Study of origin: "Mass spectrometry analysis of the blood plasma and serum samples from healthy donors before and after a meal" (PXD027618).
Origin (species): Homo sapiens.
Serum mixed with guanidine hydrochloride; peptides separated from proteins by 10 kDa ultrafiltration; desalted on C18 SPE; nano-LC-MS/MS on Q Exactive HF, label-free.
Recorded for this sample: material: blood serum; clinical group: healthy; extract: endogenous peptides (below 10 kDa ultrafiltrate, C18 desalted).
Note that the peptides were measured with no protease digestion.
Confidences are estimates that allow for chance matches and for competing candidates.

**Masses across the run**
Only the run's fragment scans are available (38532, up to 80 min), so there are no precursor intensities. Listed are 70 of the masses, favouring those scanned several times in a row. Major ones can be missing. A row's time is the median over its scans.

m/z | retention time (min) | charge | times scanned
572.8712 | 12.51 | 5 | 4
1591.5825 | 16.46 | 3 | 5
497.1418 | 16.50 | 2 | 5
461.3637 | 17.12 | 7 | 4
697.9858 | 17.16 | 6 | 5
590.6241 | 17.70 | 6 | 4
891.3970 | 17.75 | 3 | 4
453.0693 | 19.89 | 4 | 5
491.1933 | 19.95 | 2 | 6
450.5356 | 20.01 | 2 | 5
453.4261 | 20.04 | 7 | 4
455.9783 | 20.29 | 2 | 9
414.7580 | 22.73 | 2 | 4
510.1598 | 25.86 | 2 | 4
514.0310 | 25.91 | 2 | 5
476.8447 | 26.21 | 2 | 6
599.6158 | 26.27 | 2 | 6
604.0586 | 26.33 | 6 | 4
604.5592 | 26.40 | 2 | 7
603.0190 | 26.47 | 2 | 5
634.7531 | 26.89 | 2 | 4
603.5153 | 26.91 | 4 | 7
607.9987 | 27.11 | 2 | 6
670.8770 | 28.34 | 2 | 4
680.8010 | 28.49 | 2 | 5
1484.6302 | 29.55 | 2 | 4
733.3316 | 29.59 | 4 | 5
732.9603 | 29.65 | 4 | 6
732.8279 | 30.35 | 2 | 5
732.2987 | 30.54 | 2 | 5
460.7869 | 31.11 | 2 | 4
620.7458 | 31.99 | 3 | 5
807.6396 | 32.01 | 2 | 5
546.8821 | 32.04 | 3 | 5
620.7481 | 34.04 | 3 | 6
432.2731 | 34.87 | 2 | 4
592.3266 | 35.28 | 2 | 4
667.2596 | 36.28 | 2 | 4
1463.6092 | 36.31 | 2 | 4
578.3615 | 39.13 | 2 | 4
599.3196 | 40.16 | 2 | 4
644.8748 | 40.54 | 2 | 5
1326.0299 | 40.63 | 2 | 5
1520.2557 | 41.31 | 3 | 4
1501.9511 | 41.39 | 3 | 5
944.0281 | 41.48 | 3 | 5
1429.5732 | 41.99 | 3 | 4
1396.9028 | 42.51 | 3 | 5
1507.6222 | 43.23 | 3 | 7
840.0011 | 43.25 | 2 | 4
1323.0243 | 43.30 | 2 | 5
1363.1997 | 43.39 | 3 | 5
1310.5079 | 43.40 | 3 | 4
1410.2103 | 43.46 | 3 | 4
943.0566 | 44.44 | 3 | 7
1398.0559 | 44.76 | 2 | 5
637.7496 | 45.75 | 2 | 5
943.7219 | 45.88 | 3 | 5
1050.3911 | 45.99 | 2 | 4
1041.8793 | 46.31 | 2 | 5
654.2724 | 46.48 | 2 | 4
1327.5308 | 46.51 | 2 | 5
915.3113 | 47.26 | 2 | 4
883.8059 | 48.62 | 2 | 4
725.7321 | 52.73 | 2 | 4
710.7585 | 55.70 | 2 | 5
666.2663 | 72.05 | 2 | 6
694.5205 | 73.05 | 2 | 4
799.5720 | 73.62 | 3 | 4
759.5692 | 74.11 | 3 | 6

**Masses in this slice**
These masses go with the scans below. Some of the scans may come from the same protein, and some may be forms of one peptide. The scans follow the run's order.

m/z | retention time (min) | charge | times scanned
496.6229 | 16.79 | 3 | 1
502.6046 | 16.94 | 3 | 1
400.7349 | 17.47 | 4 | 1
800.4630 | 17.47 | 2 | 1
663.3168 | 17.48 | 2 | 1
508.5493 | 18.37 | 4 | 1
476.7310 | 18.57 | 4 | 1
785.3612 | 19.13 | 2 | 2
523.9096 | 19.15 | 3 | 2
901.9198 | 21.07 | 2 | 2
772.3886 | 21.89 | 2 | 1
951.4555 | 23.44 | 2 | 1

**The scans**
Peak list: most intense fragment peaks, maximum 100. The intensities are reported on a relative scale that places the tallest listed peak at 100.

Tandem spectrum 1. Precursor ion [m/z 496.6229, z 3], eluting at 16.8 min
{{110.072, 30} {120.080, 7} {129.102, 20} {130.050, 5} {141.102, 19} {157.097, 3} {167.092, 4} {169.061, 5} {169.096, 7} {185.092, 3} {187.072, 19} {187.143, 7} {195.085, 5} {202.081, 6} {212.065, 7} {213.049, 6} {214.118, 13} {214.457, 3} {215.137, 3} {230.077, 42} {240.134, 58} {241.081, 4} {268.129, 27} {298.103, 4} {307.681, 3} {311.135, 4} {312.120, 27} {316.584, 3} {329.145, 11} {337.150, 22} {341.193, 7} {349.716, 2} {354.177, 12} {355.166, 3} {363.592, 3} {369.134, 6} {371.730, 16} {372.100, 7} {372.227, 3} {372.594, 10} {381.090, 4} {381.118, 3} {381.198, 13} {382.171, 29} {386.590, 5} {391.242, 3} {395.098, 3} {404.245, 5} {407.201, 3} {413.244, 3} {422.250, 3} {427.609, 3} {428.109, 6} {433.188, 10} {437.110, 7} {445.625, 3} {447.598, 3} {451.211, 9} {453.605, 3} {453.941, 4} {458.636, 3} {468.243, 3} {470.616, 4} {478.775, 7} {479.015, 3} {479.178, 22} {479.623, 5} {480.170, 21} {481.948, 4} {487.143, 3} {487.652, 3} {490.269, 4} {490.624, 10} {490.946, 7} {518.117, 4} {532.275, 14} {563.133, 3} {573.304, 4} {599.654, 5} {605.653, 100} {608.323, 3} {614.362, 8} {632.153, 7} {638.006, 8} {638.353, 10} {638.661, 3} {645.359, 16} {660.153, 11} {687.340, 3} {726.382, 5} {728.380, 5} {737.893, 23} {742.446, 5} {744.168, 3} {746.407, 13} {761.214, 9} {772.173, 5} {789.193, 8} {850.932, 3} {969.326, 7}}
Likeliest peptide: TLRKDKTLLRDE
Confidence: 85%
Runners-up: other [15%]
From: Talin-1 (TLN1, Q9Y490)
Fragment matches:
  130.050 y1-H2O
  187.143 a2
  215.137 b2
  307.681 b5++
  371.730 b6++
  413.244 b7-H2O++
  422.250 b7++
  490.624 parent-H2O+++
  490.946 parent-NH3+++
  532.275 y4
  614.362 b5
  645.359 y5
  728.380 y6-H2O
  742.446 b6
  746.407 y6

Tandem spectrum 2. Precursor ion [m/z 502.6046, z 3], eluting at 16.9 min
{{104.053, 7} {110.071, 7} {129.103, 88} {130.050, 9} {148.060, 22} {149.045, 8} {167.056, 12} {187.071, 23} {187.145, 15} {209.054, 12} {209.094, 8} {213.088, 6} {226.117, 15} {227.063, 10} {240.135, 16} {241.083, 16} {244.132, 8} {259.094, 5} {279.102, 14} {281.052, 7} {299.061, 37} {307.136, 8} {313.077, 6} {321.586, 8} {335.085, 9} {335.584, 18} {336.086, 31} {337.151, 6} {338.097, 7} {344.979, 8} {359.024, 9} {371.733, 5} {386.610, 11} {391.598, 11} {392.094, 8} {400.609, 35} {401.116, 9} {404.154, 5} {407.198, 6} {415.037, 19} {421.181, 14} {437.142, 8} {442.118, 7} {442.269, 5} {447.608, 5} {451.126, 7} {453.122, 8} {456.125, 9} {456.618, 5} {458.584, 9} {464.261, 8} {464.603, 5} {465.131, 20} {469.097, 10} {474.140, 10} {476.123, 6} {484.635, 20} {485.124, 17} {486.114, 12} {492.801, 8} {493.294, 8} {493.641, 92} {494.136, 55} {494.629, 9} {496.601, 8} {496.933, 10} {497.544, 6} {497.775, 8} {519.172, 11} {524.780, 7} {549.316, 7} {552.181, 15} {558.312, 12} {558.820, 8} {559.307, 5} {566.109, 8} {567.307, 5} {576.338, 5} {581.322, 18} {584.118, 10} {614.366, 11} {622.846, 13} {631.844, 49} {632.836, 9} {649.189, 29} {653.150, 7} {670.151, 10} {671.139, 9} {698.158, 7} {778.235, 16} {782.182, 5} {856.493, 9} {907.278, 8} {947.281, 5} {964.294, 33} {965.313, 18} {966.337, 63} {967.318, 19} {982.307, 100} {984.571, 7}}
Likeliest peptide: DKTLLRDEKKME
Confidence: 90%
From: Talin-1 (TLN1, Q9Y490)
Fragment matches:
  104.053 M immonium
  130.050 y1-H2O
  148.060 y1
  226.117 b2-H2O
  244.132 b2
  279.102 y2
  407.198 y3
  496.601 parent-H2O+++
  496.933 parent-NH3+++
  524.780 y8++
  581.322 y9++
  614.366 b10++
  622.846 y10-H2O++
  631.844 y10++

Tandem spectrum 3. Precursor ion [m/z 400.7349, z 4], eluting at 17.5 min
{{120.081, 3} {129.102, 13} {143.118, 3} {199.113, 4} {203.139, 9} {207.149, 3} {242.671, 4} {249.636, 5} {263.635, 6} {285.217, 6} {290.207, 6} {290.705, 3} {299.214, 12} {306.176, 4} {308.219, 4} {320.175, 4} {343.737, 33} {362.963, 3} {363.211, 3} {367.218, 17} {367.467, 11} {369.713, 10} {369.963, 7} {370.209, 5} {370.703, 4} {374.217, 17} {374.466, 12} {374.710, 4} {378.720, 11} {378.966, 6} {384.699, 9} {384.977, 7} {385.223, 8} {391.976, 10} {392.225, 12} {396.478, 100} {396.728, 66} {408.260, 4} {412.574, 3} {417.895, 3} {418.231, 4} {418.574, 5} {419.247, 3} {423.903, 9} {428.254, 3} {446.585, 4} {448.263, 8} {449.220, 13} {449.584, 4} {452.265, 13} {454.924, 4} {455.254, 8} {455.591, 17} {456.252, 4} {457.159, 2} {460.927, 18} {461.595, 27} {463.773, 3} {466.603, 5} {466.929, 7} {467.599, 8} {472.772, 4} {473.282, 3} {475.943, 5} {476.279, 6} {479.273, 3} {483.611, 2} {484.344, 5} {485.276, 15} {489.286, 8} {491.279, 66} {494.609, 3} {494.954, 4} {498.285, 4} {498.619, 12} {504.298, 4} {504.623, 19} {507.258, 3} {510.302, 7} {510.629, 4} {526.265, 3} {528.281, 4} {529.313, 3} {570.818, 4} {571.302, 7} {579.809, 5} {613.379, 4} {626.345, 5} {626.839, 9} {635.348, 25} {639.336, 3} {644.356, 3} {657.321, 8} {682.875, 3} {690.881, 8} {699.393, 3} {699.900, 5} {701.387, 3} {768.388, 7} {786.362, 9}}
Likeliest peptide: KERELEEARKKLA
Confidence: 99%
From: Talin-1 (TLN1, Q9Y490) (or a close relative)
Fragment matches:
  199.113 b3-NH3++
  203.139 y2
  263.635 b4-NH3++
  308.219 y5++
  320.175 b5-NH3++
  343.737 y6++
  384.699 b6-NH3++
  396.478 parent-NH3++++
  396.728 parent-NH3++++ 13C
  408.260 y7++
  423.903 b10+++
  448.263 y11+++
  449.220 b7-NH3++
  463.773 y8-H2O++
  466.603 b11+++
  472.772 y8++
  491.279 y12+++
  504.298 b12+++
  526.265 b4-NH3
  528.281 internal EREL
  529.313 y9++
  571.302 b9++
  626.345 b10-H2O++
  626.839 b10-NH3++
  635.348 b10++
  639.336 b5-NH3
  690.881 b11-NH3++
  699.393 b11++
  699.900 b11++ 13C
  768.388 b6-NH3

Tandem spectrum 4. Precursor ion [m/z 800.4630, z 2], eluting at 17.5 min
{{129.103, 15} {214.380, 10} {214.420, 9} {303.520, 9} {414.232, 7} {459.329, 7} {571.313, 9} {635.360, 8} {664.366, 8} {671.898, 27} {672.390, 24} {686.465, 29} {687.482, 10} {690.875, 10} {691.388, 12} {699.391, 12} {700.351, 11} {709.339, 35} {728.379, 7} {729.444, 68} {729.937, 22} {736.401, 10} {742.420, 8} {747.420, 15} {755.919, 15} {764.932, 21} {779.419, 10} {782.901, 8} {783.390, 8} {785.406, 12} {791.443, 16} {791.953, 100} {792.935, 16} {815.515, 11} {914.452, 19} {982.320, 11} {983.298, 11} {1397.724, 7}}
Same neutral mass as scan 3, in a different charge state and at about the same time. Recurring here: scan 3's b9++, b10++ and b11++.
Likeliest peptide: KERELEEARKKLA
Confidence: 99%
From: Talin-1 (TLN1, Q9Y490) (or a close relative)
Fragment matches:
  459.329 y4
  571.313 b9++
  635.360 b10++
  671.898 y11++
  686.465 y6
  690.875 b11-NH3++
  699.391 b11++
  736.401 y12++
  747.420 b12-NH3++
  785.406 b6
  791.443 parent-H2O++
  791.953 parent-NH3++
  815.515 y7
  914.452 b7

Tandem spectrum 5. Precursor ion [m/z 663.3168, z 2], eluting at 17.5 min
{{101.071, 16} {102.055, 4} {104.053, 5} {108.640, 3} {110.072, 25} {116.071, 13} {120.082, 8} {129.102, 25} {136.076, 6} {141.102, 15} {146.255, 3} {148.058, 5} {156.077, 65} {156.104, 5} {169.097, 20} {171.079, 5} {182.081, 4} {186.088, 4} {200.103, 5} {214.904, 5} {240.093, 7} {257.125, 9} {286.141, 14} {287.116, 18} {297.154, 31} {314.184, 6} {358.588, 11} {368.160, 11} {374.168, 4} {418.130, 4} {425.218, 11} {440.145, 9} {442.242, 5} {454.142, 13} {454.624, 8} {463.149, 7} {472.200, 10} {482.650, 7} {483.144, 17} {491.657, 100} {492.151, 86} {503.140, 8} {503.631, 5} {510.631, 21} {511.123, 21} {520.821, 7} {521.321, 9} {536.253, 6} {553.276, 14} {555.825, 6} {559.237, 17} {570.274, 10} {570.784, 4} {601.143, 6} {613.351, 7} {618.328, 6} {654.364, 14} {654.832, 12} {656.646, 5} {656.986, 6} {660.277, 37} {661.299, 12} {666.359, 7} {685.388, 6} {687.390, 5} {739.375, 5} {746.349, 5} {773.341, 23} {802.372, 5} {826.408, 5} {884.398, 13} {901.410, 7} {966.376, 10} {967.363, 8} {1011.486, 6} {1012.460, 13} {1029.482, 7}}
Likeliest peptide: PAQQQITSGQMH
Confidence: 99%
From: Talin-1 (TLN1, Q9Y490)
Fragment matches:
  101.071 Q immonium
  104.053 M immonium
  110.072 H immonium
  141.102 a2
  156.077 y1
  169.097 b2
  287.116 y2
  297.154 b3
  374.168 internal TSGQ
  425.218 b4
  472.200 y4
  536.253 b5-NH3
  553.276 b5
  559.237 y5
  570.274 y10-H2O++
  660.277 y6
  666.359 b6
  884.398 y8-NH3
  901.410 y8
  1011.486 y9-H2O
  1012.460 y9-NH3
  1029.482 y9

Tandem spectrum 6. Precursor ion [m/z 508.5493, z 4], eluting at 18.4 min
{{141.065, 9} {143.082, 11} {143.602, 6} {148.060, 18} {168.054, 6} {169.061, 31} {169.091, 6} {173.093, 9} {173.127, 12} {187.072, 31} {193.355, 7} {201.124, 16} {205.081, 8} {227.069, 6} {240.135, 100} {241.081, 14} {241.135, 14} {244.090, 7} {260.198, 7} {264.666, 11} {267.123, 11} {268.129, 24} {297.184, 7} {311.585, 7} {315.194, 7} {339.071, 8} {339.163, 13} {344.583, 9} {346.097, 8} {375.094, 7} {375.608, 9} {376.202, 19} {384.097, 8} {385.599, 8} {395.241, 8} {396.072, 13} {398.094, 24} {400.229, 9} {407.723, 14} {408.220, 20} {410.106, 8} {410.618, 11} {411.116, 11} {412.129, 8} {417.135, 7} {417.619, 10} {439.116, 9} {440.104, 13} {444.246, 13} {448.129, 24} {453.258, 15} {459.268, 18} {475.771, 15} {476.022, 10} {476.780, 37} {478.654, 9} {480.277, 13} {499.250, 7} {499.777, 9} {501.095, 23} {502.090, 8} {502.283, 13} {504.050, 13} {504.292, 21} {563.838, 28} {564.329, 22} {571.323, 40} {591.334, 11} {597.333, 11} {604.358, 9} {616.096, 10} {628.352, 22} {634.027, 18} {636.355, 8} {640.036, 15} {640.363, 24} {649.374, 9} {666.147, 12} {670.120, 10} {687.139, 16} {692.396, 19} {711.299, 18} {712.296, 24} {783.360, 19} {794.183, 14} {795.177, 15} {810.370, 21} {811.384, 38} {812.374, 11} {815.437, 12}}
Likeliest peptide: RKDKTLLRDEKKMEKL
Confidence: 98%
From: Talin-1 (TLN1, Q9Y490)
Fragment matches:
  260.198 y2
  264.666 b4++
  315.194 b5++
  400.229 b3
  444.246 y7-H2O++
  453.258 y7++
  504.050 parent-H2O++++
  504.292 parent-NH3++++
  563.838 b9++
  591.334 b14+++
  628.352 b10++
  634.027 b15+++
  636.355 y10-H2O++
  692.396 b11++

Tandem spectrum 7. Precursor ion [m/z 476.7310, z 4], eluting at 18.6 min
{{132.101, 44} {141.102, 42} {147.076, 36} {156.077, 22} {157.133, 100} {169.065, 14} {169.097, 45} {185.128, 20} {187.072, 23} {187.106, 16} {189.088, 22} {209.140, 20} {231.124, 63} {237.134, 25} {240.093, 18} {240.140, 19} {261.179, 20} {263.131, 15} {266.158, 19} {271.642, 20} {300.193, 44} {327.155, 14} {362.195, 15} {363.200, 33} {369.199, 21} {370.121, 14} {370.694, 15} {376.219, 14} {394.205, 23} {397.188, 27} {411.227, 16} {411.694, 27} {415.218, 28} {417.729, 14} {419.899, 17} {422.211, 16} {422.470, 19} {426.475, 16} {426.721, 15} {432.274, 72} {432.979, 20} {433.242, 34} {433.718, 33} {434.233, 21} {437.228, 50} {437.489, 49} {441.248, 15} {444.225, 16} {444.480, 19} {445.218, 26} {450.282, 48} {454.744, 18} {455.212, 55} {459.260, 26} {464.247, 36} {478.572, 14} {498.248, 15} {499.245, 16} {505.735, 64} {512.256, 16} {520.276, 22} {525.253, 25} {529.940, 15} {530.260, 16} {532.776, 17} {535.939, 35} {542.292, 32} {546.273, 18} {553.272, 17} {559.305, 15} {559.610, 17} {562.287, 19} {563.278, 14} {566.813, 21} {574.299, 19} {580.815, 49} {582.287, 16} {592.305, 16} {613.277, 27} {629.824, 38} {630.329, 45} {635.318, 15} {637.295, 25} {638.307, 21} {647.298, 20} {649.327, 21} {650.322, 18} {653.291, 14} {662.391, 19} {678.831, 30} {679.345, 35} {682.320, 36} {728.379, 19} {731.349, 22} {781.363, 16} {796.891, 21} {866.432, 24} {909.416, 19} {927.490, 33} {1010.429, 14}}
Likeliest peptide: MPPAQQQITSGQMHRGH
Confidence: 90%
From: Talin-1 (TLN1, Q9Y490)
Fragment matches:
  156.077 y1
  369.199 y3
  397.188 b4
  411.694 y7++
  455.212 y8++
  505.735 y9++
  525.253 b5
  553.272 y10-H2O++
  637.295 y5
  781.363 b7
  909.416 y8

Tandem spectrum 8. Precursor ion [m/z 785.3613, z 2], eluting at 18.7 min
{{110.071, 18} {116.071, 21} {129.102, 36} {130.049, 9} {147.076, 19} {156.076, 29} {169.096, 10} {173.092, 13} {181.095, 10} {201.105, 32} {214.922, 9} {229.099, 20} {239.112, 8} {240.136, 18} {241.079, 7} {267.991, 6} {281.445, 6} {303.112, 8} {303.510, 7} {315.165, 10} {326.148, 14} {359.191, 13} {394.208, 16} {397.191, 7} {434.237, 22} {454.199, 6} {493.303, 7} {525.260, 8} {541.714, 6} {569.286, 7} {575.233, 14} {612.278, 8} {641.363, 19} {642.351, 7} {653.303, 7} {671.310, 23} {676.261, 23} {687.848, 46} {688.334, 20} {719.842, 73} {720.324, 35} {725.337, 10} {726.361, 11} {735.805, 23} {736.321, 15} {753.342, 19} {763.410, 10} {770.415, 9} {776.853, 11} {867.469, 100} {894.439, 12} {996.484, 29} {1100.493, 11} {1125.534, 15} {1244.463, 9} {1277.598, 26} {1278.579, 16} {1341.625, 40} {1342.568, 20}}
Against scan 7, the neutral mass is about 334.19 Da lighter. Shared peaks include that scan's b4 and y1. Shifted by that mass: that scan's y5 to 303.112 (y2 here), y8 to 575.233 (y5 here).
Likeliest peptide: MPPAQQQITSGQM[+15.9949]H
Confidence: 99%
From: Talin-1 (TLN1, Q9Y490)
Fragment matches:
  110.071 H immonium
  156.076 y1
  201.105 a2
  229.099 b2
  239.112 y2-CH4SO
  303.112 y2
  326.148 b3
  359.191 internal ITSG
  394.208 internal PPAQ
  397.191 b4
  575.233 y5
  653.303 b6
  671.310 y12++
  676.261 y6
  719.842 y13++
  776.853 parent-NH3++
  894.439 b8
  1341.625 y12

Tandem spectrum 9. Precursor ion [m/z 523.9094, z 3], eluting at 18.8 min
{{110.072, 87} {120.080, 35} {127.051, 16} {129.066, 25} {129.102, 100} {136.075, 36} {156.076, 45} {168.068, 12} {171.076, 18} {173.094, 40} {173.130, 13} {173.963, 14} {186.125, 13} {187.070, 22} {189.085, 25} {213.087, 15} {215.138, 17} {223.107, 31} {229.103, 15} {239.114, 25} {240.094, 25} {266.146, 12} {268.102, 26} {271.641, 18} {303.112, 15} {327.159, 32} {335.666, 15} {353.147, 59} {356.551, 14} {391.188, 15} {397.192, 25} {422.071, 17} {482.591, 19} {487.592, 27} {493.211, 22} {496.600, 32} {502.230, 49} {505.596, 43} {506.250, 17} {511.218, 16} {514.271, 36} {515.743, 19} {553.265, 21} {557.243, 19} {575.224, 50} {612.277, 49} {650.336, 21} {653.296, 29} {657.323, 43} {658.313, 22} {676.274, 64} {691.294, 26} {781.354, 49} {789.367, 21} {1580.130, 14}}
The same neutral mass as scan 8, in a different charge state and at about the same time. The peaks in common include scan 8's b2, b4, b6, y1, y2, y5 and y6.
Likeliest peptide: MPPAQQQITSGQM[+15.9949]H
Confidence: 99%
From: Talin-1 (TLN1, Q9Y490)
Fragment matches:
  110.072 H immonium
  156.076 y1
  229.103 b2
  239.114 y2-CH4SO
  303.112 y2
  397.192 b4
  575.224 y5
  612.277 y6-CH4SO
  653.296 b6
  676.274 y6
  781.354 b7
  789.367 y7

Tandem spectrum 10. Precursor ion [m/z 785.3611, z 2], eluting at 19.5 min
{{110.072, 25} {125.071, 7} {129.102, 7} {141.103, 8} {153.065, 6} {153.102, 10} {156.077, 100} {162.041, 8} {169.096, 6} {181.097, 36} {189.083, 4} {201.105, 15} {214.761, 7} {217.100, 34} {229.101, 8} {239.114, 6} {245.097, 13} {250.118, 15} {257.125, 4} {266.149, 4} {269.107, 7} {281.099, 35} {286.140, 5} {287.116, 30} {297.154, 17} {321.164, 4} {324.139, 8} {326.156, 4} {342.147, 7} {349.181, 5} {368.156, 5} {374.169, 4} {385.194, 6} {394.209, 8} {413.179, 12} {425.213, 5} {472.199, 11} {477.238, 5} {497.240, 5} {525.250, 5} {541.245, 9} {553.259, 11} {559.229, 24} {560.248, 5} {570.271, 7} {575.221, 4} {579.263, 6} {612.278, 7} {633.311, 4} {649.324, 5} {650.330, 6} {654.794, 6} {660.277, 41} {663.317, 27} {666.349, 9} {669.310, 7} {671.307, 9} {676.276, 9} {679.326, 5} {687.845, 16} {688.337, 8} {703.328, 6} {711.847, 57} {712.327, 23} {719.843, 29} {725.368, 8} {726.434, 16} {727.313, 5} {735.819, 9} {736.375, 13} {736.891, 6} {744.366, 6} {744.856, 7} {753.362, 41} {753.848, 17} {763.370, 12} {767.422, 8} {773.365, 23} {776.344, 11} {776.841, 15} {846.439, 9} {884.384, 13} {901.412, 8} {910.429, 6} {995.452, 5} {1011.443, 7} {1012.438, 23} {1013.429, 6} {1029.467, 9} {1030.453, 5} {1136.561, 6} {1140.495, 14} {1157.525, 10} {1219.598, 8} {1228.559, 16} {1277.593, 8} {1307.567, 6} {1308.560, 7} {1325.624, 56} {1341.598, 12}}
Compared with scan 5, the neutral mass is about 244.09 Da heavier. The peaks in common include scan 5's y1, y2, y4, y5, y6, y8 and y9. Moved by the same mass: scan 5's b2 to 413.179 (b4 here), b3 to 541.245 (b5 here), b4 to 669.310 (b6 here), b6 to 910.429 (b8 here).
Likeliest peptide: M[+15.9949]PPAQQQITSGQMH
Confidence: 98%
From: Talin-1 (TLN1, Q9Y490)
Fragment matches:
  110.072 H immonium
  141.103 internal PA-CO
  156.077 y1
  169.096 internal PA
  181.097 b2-CH4SO
  217.100 a2
  245.097 b2
  257.125 internal QQ
  266.149 internal PPA
  269.107 y2-H2O
  287.116 y2
  297.154 internal PAQ
  324.139 b3-H2O
  342.147 b3
  374.169 internal TSGQ
  394.209 internal PPAQ
  413.179 b4
  425.213 internal PAQQ
  472.199 y4
  541.245 b5
  559.229 y5
  570.271 y10-H2O++
  579.263 y10++
  650.330 internal PPAQQQ
  654.794 y12-NH3++
  660.277 y6
  663.317 y12++
  669.310 b6
  703.328 y13-NH3++
  711.847 y13++
  753.362 parent-CH4SO++
  773.365 y7
  776.344 parent-H2O++
  776.841 parent-NH3++
  884.384 y8-NH3
  901.412 y8
  910.429 b8
  1012.438 y9-NH3
  1029.467 y9
  1140.495 y10-NH3
  1157.525 y10
  1219.598 b12-CH4SO
  1228.559 y11
  1325.624 y12

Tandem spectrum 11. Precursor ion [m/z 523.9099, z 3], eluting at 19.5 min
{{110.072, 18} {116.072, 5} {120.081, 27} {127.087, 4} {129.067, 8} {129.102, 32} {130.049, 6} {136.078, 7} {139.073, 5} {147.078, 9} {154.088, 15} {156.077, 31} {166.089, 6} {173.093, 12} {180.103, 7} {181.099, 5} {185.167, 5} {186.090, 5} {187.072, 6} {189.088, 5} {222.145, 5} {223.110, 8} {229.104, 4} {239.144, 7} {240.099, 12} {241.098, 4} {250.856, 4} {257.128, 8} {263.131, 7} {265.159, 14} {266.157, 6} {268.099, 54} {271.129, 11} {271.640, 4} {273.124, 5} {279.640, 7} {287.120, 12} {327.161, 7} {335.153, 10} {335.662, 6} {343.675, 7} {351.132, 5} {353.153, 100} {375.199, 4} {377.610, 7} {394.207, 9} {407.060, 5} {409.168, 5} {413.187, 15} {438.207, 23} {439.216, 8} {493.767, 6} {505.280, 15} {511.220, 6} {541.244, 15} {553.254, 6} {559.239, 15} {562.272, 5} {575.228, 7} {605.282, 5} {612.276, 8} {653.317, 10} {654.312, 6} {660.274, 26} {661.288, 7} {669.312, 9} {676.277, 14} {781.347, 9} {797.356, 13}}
Same neutral mass as scan 10, in a different charge state and at about the same time. Shared peaks include scan 10's b4, b5, b6, y1, y2, y5 and y6.
Likeliest peptide: M[+15.9949]PPAQQQITSGQMH
Confidence: 95%
From: Talin-1 (TLN1, Q9Y490)
Fragment matches:
  110.072 H immonium
  156.077 y1
  181.099 b2-CH4SO
  287.120 y2
  394.207 internal PPAQ
  413.187 b4
  541.244 b5
  559.239 y5
  654.312 y12-H2O++
  660.274 y6
  669.312 b6
  797.356 b7

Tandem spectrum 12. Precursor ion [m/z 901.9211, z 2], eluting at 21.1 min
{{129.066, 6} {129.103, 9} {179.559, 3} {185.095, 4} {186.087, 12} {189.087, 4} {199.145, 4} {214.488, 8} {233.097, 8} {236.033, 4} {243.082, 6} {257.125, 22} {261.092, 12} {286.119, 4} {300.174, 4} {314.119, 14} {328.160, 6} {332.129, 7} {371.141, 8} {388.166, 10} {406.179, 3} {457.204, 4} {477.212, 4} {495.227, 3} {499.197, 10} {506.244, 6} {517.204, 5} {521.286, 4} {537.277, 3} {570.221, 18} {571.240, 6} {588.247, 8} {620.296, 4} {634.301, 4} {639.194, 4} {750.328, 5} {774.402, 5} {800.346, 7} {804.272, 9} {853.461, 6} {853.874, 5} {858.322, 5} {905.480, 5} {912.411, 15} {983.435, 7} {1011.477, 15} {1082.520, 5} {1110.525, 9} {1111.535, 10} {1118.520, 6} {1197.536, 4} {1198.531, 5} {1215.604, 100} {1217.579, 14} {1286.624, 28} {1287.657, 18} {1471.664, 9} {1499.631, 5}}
Likeliest peptide: EMAGQAPSQEDRAQVVS
Confidence: 90%
From: Talin-1 (TLN1, Q9Y490)
Fragment matches:
  129.066 internal AG
  186.087 internal GQ
  199.145 internal VV
  233.097 a2
  243.082 b2-H2O
  257.125 internal AGQ
  261.092 b2
  314.119 b3-H2O
  328.160 internal AGQA
  332.129 b3
  371.141 b4-H2O
  388.166 internal MAGQ
  499.197 b5-H2O
  517.204 b5
  588.247 b6
  750.328 b14++
  774.402 y7
  1215.604 y11
  1286.624 y12
  1471.664 a14
  1499.631 b14

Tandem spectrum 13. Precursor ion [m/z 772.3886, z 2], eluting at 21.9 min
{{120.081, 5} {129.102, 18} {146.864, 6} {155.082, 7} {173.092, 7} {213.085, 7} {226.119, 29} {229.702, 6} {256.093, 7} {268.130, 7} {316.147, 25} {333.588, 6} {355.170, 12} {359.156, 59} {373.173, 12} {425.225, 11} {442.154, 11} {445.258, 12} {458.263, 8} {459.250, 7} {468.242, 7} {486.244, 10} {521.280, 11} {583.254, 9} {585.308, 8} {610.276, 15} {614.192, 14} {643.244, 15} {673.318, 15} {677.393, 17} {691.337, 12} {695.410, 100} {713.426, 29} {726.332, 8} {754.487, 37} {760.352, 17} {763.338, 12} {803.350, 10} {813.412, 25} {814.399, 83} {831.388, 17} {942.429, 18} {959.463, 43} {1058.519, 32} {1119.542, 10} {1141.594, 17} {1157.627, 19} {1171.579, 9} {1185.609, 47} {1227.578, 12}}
Likeliest peptide: AATELVQASRGTPQD
Confidence: 98%
From: Talin-1 (TLN1, Q9Y490)
Fragment matches:
  226.119 b3-H2O
  359.156 y3
  373.173 b4
  468.242 b5-H2O
  486.244 b5
  673.318 y6
  760.352 y7
  831.388 y8
  942.429 y9-NH3
  959.463 y9
  1058.519 y10
  1157.627 a12
  1171.579 y11
  1185.609 b12

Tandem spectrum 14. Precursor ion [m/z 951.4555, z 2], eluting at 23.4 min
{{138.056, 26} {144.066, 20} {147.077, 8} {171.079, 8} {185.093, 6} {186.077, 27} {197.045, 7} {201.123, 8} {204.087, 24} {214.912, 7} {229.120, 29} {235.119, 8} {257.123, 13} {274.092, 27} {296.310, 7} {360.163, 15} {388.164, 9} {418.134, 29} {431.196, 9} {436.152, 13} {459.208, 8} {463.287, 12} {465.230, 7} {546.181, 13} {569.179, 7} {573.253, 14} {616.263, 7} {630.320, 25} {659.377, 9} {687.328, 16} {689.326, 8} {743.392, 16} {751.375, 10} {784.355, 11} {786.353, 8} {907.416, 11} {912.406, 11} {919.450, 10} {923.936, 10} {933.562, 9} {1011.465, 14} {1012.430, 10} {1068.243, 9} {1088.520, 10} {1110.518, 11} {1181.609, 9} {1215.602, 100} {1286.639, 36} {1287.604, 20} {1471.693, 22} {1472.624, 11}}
Against scan 12, this peptide measures about 99.07 Da heavier. The peaks in common include that scan's y11 and y12. Moved by the same mass: that scan's b2 to 360.163 (b3 here), b3 to 431.196 (b4 here).
Likeliest peptide: VEMAGQAPSQEDRAQVVS
Confidence: 90%
From: Talin-1 (TLN1, Q9Y490)
Fragment matches:
  201.123 a2
  229.120 b2
  257.123 internal AGQ
  360.163 b3
  388.164 internal MAGQ
  431.196 b4
  659.377 y6
  784.355 b8
  1215.602 y11
  1286.639 y12
  1471.693 y14

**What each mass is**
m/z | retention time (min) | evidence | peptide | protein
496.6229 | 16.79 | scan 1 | TLRKDKTLLRDE | TLN1
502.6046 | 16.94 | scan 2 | DKTLLRDEKKME | TLN1
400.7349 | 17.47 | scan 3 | KERELEEARKKLA | TLN1 (or a close relative)
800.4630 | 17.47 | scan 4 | KERELEEARKKLA | TLN1 (or a close relative)
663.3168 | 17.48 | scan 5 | PAQQQITSGQMH | TLN1
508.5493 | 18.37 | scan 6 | RKDKTLLRDEKKMEKL | TLN1
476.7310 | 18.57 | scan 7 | MPPAQQQITSGQMHRGH | TLN1
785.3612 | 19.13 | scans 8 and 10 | MPPAQQQITSGQM[+15.9949]H | TLN1
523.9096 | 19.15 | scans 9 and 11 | MPPAQQQITSGQM[+15.9949]H | TLN1
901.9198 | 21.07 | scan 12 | EMAGQAPSQEDRAQVVS | TLN1
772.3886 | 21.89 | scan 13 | AATELVQASRGTPQD | TLN1
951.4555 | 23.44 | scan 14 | VEMAGQAPSQEDRAQVVS | TLN1

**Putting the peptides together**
- Scans 1, 2, 3, 4, 5, 6, 7, 8, 9, 10, 11, 12, 13 and 14: 10 peptides of Talin-1 (TLN1, Q9Y490). These scans cover residues 144-161, 468-484, 1252-1266, 1286-1303 and 2511-2523 of its 2541 residues. 1 of the peptides could also come from a close relative.